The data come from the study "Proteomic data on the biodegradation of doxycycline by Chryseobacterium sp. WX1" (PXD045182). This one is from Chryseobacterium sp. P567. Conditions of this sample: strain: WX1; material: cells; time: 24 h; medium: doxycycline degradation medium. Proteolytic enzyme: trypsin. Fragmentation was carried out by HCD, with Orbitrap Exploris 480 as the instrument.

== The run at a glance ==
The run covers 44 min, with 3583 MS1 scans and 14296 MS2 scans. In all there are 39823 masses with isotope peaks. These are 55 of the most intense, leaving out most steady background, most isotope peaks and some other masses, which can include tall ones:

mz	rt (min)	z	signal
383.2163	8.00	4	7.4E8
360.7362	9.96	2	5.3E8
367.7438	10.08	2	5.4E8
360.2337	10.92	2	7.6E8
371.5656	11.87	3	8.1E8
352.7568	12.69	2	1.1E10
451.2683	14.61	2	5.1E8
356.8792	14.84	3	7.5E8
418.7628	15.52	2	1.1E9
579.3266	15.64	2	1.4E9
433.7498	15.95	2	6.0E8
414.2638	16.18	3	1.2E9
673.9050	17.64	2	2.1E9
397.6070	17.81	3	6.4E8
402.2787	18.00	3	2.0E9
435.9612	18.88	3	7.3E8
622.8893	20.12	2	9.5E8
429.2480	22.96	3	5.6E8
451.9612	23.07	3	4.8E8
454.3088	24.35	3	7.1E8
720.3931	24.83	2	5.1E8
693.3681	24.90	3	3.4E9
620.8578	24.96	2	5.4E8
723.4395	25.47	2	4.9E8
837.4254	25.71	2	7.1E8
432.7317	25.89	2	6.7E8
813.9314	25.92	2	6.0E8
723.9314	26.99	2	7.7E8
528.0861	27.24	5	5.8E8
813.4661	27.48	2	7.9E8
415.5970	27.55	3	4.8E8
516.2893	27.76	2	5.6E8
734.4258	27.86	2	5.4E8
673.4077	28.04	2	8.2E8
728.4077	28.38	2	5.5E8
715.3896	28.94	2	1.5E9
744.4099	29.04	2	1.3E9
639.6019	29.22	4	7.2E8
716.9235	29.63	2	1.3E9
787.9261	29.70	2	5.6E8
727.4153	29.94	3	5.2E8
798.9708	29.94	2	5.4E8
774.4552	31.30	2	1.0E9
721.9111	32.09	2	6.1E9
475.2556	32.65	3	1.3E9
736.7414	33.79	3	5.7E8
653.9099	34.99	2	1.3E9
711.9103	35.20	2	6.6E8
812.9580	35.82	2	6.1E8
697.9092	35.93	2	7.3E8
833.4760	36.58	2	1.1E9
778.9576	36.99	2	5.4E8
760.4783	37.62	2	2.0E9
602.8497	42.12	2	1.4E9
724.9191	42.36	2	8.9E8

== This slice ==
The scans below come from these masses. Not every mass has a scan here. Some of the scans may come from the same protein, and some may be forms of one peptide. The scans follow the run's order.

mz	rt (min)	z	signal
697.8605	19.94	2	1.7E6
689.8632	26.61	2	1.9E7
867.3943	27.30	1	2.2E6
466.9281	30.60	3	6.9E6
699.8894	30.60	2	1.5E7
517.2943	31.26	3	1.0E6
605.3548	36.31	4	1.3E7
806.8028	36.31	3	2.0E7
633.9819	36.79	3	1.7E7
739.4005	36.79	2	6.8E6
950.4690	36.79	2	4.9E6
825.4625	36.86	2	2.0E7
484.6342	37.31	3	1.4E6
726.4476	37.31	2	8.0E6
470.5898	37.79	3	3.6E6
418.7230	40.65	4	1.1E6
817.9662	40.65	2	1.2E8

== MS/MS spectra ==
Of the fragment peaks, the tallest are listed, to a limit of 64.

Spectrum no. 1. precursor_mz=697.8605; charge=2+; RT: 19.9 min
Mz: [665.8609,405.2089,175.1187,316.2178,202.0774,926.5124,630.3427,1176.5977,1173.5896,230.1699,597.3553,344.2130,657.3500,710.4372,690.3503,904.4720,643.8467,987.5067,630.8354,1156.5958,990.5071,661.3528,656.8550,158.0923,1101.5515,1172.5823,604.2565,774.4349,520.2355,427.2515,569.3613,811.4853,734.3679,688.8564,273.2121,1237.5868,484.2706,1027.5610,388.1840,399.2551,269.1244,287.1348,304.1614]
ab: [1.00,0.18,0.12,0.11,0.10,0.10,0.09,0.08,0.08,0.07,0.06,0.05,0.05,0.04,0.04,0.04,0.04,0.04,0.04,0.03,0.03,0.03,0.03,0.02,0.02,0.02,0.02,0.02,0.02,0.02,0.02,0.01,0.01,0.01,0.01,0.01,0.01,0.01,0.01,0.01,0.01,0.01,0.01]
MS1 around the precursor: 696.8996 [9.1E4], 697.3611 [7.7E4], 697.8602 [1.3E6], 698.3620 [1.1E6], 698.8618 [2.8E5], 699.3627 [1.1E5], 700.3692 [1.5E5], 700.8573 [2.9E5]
Top candidate: (+229.16)-NM(+15.99)GLITDTER (almost certain)
From: DNA-directed RNA polymerase subunit beta' (rpoC, A0A411DI51, Chryseobacterium indologenes)
Fragment ions: parent-CH4SO 2+ = 665.8609 | y3 = 405.2089 | y1 = 175.1187 | a1 = 316.2178 | b7-CH4SO = 926.5124 | whole tag = 230.1699 | b4-CH4SO = 597.3553 | b1 = 344.2130 | b5-CH4SO = 710.4372 | y8 = 904.4720 | y9-CH4SO = 987.5067 | b9-CH4SO = 1156.5958 | b7 = 990.5071 | b4 = 661.3528 | y1-NH3 = 158.0923 | y5-NH3 = 604.2565 | b5 = 774.4349 | y4 = 520.2355 | b2-CH4SO = 427.2515 | b6-CH4SO = 811.4853 | y6 = 734.3679 | parent-H2O 2+ = 688.8564 | b3-CH4SO = 484.2706 | b8-CH4SO = 1027.5610 | y3-NH3 = 388.1840 | y2-NH3 = 287.1348 | y2 = 304.1614

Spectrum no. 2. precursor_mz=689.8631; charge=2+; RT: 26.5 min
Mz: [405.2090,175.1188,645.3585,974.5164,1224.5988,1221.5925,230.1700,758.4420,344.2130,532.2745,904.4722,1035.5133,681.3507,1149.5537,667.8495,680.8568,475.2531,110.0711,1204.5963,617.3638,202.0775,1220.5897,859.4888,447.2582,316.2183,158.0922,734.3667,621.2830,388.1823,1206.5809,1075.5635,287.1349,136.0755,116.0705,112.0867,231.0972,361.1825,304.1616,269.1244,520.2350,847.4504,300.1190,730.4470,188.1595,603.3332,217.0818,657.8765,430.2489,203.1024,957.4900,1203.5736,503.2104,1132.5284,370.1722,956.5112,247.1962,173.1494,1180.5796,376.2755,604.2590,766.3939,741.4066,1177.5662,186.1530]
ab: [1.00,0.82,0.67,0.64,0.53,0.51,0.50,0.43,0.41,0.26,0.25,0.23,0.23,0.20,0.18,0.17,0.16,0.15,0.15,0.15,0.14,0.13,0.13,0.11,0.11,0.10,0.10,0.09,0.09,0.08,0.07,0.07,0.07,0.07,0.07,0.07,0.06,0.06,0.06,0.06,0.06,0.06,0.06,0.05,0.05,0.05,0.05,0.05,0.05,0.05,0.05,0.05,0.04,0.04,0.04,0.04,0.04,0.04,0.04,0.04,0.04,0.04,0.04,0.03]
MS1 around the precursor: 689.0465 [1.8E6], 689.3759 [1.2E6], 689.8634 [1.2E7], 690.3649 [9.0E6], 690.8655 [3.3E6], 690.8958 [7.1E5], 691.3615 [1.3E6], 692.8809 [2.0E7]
Relative to scan 1, this peptide measures about 15.99 Da lighter. Shared peaks include that scan's b1, y1, y2, y3, y4, y6 and y8. Shifted by that mass: scan 1's b4 to 645.3585, b5 to 758.4420, b7 to 974.5164.
Top candidate: (+229.16)-NMGLITDTER (almost certain)
From: DNA-directed RNA polymerase subunit beta' (rpoC, A0A411DI51, Chryseobacterium indologenes)
Fragment ions: y3 = 405.2090 | y1 = 175.1188 | b4 = 645.3585 | b7 = 974.5164 | whole tag = 230.1700 | b5 = 758.4420 | b1 = 344.2130 | b3 = 532.2745 | y8 = 904.4722 | y9 = 1035.5133 | parent-NH3 2+ = 681.3507 | parent-H2O 2+ = 680.8568 | b2 = 475.2531 | b9 = 1204.5963 | a4 = 617.3638 | b6 = 859.4888 | a2 = 447.2582 | a1 = 316.2183 | y1-NH3 = 158.0922 | y6 = 734.3667 | y5 = 621.2830 | y3-NH3 = 388.1823 | b8 = 1075.5635 | y2-NH3 = 287.1349 | immonium R-NH3 = 112.0867 | internal-TE = 231.0972 | y2 = 304.1616 | y4 = 520.2350 | y7 = 847.4504 | a5 = 730.4470 | internal-TD = 217.0818 | internal-TE-CO = 203.1024 | b7-NH3 = 957.4900 | y4-NH3 = 503.2104 | b7-H2O = 956.5112 | y5-NH3 = 604.2590

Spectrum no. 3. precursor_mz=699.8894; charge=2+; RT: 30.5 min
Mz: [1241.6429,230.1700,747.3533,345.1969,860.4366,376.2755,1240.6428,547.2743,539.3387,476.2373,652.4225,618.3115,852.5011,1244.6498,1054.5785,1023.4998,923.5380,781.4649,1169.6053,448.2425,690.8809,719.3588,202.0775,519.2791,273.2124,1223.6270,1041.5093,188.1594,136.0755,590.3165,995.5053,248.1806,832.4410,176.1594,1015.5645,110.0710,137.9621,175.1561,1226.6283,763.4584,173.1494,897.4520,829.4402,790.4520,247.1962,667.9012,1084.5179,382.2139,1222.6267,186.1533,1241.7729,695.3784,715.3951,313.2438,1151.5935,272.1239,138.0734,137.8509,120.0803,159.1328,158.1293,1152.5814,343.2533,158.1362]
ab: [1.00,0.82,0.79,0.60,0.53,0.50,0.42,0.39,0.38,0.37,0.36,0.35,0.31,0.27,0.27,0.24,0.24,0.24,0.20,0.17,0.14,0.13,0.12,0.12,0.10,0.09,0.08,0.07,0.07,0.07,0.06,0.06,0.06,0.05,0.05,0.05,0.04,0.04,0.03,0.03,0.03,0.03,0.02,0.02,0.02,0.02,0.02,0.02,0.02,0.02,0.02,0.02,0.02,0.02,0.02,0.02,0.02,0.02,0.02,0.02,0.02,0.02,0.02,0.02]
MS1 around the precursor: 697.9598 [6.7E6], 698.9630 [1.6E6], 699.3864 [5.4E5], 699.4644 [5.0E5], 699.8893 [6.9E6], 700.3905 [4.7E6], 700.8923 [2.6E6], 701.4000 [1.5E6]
Top candidate: (+229.16)-DMAAELYK(+229.16) (almost certain)
From: DNA-directed RNA polymerase subunit beta' (rpoC, A0A411DI51, Chryseobacterium indologenes)
Fragment ions: whole tag = 230.1700 | b5 = 747.3533 | b1 = 345.1969 | b6 = 860.4366 | y1 = 376.2755 | b3 = 547.2743 | y2 = 539.3387 | b2 = 476.2373 | y3 = 652.4225 | b4 = 618.3115 | y5 = 852.5011 | y7 = 1054.5785 | b7 = 1023.4998 | y6 = 923.5380 | y4 = 781.4649 | a2 = 448.2425 | parent-H2O 2+ = 690.8809 | a5 = 719.3588 | a3 = 519.2791 | immonium Y = 136.0755 | a4 = 590.3165 | a7 = 995.5053 | a6 = 832.4410 | y4-H2O = 763.4584 | internal-AAE = 272.1239

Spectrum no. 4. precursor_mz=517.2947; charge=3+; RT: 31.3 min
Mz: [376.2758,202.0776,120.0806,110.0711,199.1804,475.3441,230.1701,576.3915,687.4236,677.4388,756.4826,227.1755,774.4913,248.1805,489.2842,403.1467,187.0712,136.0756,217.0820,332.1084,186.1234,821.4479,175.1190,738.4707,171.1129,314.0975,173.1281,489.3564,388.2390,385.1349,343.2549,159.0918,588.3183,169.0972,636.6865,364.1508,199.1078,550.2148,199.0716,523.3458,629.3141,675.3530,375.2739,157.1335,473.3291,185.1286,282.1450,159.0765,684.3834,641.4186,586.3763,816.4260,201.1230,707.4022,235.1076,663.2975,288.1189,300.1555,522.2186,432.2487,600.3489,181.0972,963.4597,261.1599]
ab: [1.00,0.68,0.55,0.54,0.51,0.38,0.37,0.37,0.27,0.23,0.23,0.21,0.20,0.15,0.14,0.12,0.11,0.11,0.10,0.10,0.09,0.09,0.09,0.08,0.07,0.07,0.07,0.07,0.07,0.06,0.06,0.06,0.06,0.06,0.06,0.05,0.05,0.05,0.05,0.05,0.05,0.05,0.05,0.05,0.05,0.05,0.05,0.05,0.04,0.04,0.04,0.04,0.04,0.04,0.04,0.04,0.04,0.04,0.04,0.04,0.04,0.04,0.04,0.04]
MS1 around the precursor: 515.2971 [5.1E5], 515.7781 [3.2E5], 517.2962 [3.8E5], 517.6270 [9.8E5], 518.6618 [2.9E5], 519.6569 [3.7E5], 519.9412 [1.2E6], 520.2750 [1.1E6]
Top candidate: ILADTDFPTTVK(+229.16) (almost certain)
From: DNA-directed RNA polymerase subunit beta' (rpoC, A0A411DI51, Chryseobacterium indologenes)
Fragment ions: y1 = 376.2758 | immonium F = 120.0806 | a2 = 199.1804 | y2 = 475.3441 | whole tag = 230.1701 | y3 = 576.3915 | y4 = 677.4388 | y5-H2O = 756.4826 | b2 = 227.1755 | y5 = 774.4913 | internal-ADTD = 403.1467 | internal-AD = 187.0712 | internal-DT = 217.0820 | internal-DTD = 332.1084 | internal-PT-CO = 171.1129 | internal-DTD-H2O = 314.0975 | internal-TV-CO = 173.1281 | internal-TDF = 364.1508 | internal-PT = 199.1078 | internal-DT-H2O = 199.0716 | b6 = 629.3141 | internal-LA-CO = 157.1335 | internal-LA = 185.1286 | internal-AD-CO = 159.0765 | internal-TV = 201.1230 | internal-ADT = 288.1189 | internal-LAD = 300.1555 | internal-PT-H2O = 181.0972

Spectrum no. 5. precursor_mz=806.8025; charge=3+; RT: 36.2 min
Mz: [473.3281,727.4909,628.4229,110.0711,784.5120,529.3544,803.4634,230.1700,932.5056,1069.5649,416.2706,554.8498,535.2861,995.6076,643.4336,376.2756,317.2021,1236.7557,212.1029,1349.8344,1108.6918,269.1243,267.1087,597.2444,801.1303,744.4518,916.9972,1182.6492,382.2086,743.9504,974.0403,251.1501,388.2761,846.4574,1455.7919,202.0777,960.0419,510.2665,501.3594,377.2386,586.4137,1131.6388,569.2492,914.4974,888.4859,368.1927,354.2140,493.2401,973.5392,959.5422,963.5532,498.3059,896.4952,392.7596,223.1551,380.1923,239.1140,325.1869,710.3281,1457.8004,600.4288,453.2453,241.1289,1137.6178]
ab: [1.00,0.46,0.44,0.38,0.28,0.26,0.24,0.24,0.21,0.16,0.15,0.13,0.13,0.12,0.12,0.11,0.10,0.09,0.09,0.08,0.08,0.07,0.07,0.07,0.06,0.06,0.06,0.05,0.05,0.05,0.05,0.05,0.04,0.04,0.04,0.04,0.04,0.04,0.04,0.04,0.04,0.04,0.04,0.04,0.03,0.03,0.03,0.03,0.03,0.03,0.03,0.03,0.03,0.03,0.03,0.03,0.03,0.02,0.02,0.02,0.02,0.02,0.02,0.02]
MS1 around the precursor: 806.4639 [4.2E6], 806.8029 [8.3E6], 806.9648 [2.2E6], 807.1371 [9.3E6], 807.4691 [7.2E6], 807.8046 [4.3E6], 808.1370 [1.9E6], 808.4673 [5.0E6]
Top candidate: (+229.16)-SVIVVGPNLQLHEC(+57.02)GIPK(+229.16) (almost certain)
From: DNA-directed RNA polymerase subunit beta' (rpoC, A0A411DI51, Chryseobacterium indologenes)
Fragment ions: y2 = 473.3281 | b5 = 727.4909 | b4 = 628.4229 | immonium H = 110.0711 | b6 = 784.5120 | b3 = 529.3544 | y5 = 803.4634 | whole tag = 230.1700 | y6 = 932.5056 | y7 = 1069.5649 | b2 = 416.2706 | y7 2+ = 535.2861 | b8 = 995.6076 | y4 = 643.4336 | y1 = 376.2756 | b1 = 317.2021 | b10 = 1236.7557 | internal-PN = 212.1029 | b11 = 1349.8344 | b9 = 1108.6918 | internal-GPN = 269.1243 | internal-HE = 267.1087 | parent-NH3 3+ = 801.1303 | b12 2+ iso1 = 744.4518 | b15 2+ = 916.9972 | y8 = 1182.6492 | internal-GPNL = 382.2086 | b12 2+ = 743.9504 | b16 2+ iso1 = 974.0403 | internal-LH = 251.1501 | a2 = 388.2761 | y13 2+ = 846.4574 | a3 = 501.3594 | y3 = 586.4137 | y6-H2O = 914.4974 | b14 2+ = 888.4859 | internal-VGPN = 368.1927 | b16 2+ = 973.5392 | internal-LH-CO = 223.1551 | internal-LHE = 380.1923 | internal-HE-CO = 239.1140 | internal-PNL = 325.1869 | a4 = 600.4288 | internal-PNLQ = 453.2453

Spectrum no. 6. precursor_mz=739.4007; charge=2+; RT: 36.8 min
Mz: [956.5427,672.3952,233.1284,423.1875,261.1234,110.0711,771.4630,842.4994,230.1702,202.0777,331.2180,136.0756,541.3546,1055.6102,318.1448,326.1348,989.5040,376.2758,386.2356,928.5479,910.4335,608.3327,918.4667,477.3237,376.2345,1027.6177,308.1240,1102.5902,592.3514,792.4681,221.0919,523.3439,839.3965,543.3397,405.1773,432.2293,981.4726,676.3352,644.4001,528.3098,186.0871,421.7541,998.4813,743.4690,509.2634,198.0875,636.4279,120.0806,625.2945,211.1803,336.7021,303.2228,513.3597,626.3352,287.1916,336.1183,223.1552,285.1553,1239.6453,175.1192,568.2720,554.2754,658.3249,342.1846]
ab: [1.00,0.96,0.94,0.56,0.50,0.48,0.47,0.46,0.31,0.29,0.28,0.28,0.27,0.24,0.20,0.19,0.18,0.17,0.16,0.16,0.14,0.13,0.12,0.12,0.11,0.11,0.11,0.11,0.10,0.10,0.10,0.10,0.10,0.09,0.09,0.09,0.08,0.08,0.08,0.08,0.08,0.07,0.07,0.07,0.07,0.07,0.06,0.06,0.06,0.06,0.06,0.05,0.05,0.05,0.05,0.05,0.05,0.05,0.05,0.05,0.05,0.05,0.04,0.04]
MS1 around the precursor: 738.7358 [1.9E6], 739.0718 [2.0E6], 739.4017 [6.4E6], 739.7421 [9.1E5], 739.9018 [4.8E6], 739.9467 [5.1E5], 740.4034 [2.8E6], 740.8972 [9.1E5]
Top candidate: (+229.16)-TPLMVANVPYGS (almost certain)
From: DNA-directed RNA polymerase subunit beta' (rpoC, A0A411DI51, Chryseobacterium indologenes)
Fragment ions: b7 = 956.5427 | b4 = 672.3952 | internal-PY-CO = 233.1284 | y4 = 423.1875 | internal-PY = 261.1234 | b5 = 771.4630 | b6 = 842.4994 | whole tag = 230.1702 | b1 = 331.2180 | immonium Y = 136.0756 | b3 = 541.3546 | b8 = 1055.6102 | internal-PYG = 318.1448 | y3 = 326.1348 | a7 = 928.5479 | a8 = 1027.6177 | y3-H2O = 308.1240 | internal-YG = 221.0919 | b3-H2O = 523.3439 | y4-H2O = 405.1773 | a4 = 644.4001 | internal-AN = 186.0871 | a5 = 743.4690 | a1 = 303.2228 | a3 = 513.3597 | internal-PLMVAN = 626.3352 | internal-VAN = 285.1553 | internal-PLM = 342.1846

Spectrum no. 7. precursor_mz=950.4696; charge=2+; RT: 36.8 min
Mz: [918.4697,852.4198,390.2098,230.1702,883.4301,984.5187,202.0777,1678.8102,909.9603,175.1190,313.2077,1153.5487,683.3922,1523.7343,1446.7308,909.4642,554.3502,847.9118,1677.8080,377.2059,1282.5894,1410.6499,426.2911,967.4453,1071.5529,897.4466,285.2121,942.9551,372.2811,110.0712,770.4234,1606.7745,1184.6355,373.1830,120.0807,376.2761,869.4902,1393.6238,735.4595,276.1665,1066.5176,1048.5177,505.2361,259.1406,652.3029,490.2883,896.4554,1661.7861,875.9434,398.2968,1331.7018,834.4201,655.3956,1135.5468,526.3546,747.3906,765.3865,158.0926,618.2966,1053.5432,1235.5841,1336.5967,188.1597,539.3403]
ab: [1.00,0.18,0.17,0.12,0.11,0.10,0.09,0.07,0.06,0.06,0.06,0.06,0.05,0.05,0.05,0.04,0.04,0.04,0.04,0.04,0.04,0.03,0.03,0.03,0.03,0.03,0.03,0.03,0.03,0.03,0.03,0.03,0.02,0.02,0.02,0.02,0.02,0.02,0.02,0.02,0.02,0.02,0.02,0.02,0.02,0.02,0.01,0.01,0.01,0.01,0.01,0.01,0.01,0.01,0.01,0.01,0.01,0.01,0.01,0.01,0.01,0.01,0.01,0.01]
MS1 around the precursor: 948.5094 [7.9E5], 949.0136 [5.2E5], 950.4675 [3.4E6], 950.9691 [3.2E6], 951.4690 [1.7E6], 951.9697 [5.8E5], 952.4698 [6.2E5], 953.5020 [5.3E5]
Top candidate: (+229.16)-M(+15.99)LQESVDSLFDNTR (almost certain)
From: DNA-directed RNA polymerase subunit beta' (rpoC, A0A411DI51, Chryseobacterium indologenes)
Fragment ions: parent-CH4SO 2+ = 918.4697 | y7 = 852.4198 | y3 = 390.2098 | whole tag = 230.1702 | b7-CH4SO = 984.5187 | y1 = 175.1190 | y10 = 1153.5487 | b4-CH4SO = 683.3922 | y13 = 1523.7343 | b11-CH4SO = 1446.7308 | b3-CH4SO = 554.3502 | b1 = 377.2059 | y11 = 1282.5894 | y12 = 1410.6499 | b2-CH4SO = 426.2911 | y8 = 967.4453 | b8-CH4SO = 1071.5529 | b5-CH4SO = 770.4234 | b12-H2O = 1606.7745 | b9-CH4SO = 1184.6355 | y3-NH3 = 373.1830 | immonium F = 120.0807 | b6-CH4SO = 869.4902 | y12-NH3 = 1393.6238 | y2 = 276.1665 | y9 = 1066.5176 | b7 = 1048.5177 | y4 = 505.2361 | y2-NH3 = 259.1406 | y5 = 652.3029 | b2 = 490.2883 | b10-CH4SO = 1331.7018 | b5 = 834.4201 | b8 = 1135.5468 | b4 = 747.3906 | y6 = 765.3865 | y1-NH3 = 158.0926

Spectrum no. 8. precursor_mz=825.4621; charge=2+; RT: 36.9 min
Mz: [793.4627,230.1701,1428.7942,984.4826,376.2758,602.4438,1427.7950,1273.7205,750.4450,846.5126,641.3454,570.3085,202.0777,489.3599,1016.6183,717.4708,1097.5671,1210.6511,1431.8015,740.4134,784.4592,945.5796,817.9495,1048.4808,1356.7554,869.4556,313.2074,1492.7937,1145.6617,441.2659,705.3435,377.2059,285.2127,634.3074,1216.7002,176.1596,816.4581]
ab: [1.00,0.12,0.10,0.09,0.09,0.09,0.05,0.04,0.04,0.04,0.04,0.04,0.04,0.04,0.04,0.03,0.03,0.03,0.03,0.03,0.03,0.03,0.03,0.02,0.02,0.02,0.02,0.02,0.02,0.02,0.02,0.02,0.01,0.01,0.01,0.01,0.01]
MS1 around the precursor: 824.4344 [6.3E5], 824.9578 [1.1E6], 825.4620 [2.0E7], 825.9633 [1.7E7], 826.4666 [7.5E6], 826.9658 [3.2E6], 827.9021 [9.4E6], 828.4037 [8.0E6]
Top candidate: (+229.16)-M(+15.99)GAEAVEDLLK(+229.16) (almost certain)
From: DNA-directed RNA polymerase subunit beta' (rpoC, A0A411DI51, Chryseobacterium indologenes)
Fragment ions: parent-CH4SO 2+ = 793.4627 | whole tag = 230.1701 | b8-CH4SO = 984.4826 | y1 = 376.2758 | y3 = 602.4438 | y10 = 1273.7205 | y5 = 846.5126 | b5-CH4SO = 641.3454 | b4-CH4SO = 570.3085 | y2 = 489.3599 | y7 = 1016.6183 | y4 = 717.4708 | b9-CH4SO = 1097.5671 | b10-CH4SO = 1210.6511 | b6-CH4SO = 740.4134 | y6 = 945.5796 | b8 = 1048.4808 | b7-CH4SO = 869.4556 | y8 = 1145.6617 | b3-CH4SO = 441.2659 | b5 = 705.3435 | b1 = 377.2059 | b4 = 634.3074 | y9 = 1216.7002 | parent-H2O 2+ = 816.4581

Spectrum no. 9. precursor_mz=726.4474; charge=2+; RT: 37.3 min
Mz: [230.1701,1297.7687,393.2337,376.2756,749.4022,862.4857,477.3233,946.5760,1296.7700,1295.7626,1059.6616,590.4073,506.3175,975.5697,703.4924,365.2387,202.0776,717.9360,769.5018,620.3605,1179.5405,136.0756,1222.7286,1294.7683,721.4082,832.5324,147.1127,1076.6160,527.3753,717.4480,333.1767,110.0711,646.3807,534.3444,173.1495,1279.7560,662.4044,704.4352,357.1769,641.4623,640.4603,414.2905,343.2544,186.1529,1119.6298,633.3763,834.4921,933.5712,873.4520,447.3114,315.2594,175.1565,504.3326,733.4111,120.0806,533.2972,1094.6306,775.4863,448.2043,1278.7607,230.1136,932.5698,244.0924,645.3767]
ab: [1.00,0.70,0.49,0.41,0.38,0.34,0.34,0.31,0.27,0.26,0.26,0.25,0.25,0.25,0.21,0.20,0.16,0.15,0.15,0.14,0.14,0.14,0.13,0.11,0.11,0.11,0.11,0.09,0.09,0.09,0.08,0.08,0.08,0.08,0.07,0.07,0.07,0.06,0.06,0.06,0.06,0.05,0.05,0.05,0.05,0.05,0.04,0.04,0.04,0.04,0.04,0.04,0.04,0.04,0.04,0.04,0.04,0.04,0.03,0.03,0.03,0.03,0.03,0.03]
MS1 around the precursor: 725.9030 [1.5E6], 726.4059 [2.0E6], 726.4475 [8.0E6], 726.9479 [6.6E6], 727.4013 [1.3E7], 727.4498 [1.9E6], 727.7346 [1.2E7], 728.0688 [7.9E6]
Top candidate: (+229.16)-YINELLTK(+229.16) (almost certain)
From: DNA-directed RNA polymerase subunit beta' (rpoC, A0A411DI51, Chryseobacterium indologenes)
Fragment ions: whole tag = 230.1701 | b1 = 393.2337 | y1 = 376.2756 | b4 = 749.4022 | b5 = 862.4857 | y2 = 477.3233 | y6 = 946.5760 | y7 = 1059.6616 | y3 = 590.4073 | b2 = 506.3175 | b6 = 975.5697 | y4 = 703.4924 | a1 = 365.2387 | parent-NH3 2+ = 717.9360 | b3 = 620.3605 | immonium Y = 136.0756 | a4 = 721.4082 | y5 = 832.5324 | b7 = 1076.6160 | parent-H2O 2+ = 717.4480 | internal-INE = 357.1769 | a5 = 834.4921 | internal-NE = 244.0924

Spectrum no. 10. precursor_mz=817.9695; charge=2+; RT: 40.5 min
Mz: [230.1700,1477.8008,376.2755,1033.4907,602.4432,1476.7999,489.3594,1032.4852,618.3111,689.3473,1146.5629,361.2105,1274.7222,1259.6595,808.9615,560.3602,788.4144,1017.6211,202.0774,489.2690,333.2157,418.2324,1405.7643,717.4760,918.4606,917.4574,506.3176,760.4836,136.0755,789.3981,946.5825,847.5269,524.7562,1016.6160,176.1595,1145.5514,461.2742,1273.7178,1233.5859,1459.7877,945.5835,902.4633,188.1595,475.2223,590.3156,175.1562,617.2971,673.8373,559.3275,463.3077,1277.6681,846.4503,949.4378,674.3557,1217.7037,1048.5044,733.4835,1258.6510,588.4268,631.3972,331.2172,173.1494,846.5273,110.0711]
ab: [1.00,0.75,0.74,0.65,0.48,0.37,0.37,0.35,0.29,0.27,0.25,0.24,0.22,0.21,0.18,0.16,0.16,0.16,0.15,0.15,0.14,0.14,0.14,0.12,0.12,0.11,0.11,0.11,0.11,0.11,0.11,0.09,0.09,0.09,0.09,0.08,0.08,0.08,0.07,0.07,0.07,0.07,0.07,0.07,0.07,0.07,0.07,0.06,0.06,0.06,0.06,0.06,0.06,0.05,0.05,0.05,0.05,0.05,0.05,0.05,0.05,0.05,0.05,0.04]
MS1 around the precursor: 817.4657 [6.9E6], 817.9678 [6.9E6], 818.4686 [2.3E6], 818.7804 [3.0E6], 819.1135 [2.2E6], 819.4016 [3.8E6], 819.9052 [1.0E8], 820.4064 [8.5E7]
Top candidate: (+229.16)-MGAEAVEDLLK(+229.16) as its M+1 isotope (almost certain)
From: DNA-directed RNA polymerase subunit beta' (rpoC, A0A411DI51, Chryseobacterium indologenes)
Fragment ions: whole tag = 230.1700 | y1 = 376.2755 | b8 iso1 = 1033.4907 | y3 = 602.4432 | y2 = 489.3594 | b8 = 1032.4852 | b4 = 618.3111 | b5 = 689.3473 | b1 = 361.2105 | y10 iso1 = 1274.7222 | b10 iso1 = 1259.6595 | b6 = 788.4144 | y7 iso1 = 1017.6211 | b3 = 489.2690 | a1 = 333.2157 | b2 = 418.2324 | y4 = 717.4760 | b7 iso1 = 918.4606 | b7 = 917.4574 | y6 iso1 = 946.5825 | y7 = 1016.6160 | a3 = 461.2742 | y10 = 1273.7178 | y6 = 945.5835 | a4 = 590.3156 | b10 = 1258.6510

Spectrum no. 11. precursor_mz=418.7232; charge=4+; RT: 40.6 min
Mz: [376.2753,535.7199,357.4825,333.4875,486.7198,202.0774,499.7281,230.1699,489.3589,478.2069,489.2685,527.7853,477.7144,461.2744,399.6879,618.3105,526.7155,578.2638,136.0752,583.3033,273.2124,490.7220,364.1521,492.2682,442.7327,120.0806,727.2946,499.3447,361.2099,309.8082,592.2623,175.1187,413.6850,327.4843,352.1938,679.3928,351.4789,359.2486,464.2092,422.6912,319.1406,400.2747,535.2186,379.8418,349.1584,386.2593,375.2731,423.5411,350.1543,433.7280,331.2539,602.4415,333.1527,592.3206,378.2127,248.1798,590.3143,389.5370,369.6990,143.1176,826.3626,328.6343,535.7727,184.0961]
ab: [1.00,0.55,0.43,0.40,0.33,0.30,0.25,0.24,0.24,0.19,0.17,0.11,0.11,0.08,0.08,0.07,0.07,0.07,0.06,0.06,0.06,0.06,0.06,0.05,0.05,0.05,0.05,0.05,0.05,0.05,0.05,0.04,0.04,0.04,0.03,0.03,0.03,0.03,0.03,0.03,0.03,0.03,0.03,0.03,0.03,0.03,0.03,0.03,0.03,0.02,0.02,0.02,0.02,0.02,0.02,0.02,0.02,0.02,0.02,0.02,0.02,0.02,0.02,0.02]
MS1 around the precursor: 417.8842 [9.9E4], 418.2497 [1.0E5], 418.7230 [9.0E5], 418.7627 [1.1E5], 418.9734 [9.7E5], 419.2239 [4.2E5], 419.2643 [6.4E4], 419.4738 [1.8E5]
Top candidate: no peptide assigned

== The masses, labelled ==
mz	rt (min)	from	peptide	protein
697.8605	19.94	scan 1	(+229.16)-NM(+15.99)GLITDTER	rpoC
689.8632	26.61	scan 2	(+229.16)-NMGLITDTER	rpoC
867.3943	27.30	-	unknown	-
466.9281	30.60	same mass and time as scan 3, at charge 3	(+229.16)-DMAAELYK(+229.16)	rpoC
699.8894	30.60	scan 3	(+229.16)-DMAAELYK(+229.16)	rpoC
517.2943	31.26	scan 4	ILADTDFPTTVK(+229.16)	rpoC
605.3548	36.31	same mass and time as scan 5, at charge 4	(+229.16)-SVIVVGPNLQLHEC(+57.02)GIPK(+229.16)	rpoC
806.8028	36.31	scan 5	(+229.16)-SVIVVGPNLQLHEC(+57.02)GIPK(+229.16)	rpoC
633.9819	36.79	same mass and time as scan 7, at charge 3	(+229.16)-M(+15.99)LQESVDSLFDNTR	rpoC
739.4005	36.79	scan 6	(+229.16)-TPLMVANVPYGS	rpoC
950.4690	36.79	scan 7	(+229.16)-M(+15.99)LQESVDSLFDNTR	rpoC
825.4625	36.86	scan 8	(+229.16)-M(+15.99)GAEAVEDLLK(+229.16)	rpoC
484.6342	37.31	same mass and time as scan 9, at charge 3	(+229.16)-YINELLTK(+229.16)	rpoC
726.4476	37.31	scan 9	(+229.16)-YINELLTK(+229.16)	rpoC
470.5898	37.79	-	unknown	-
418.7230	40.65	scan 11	unknown	-
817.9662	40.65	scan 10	(+229.16)-MGAEAVEDLLK(+229.16) as its M+1 isotope	rpoC

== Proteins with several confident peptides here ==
- Scans 1, 2, 3, 4, 5, 6, 7, 8, 9 and 10: 8 peptides of DNA-directed RNA polymerase subunit beta' (rpoC, A0A411DI51, Chryseobacterium indologenes). These scans cover residues 190-200, 312-325, 367-392, 603-610, 620-631, 681-690 and 1003-1014 of its 1421 residues.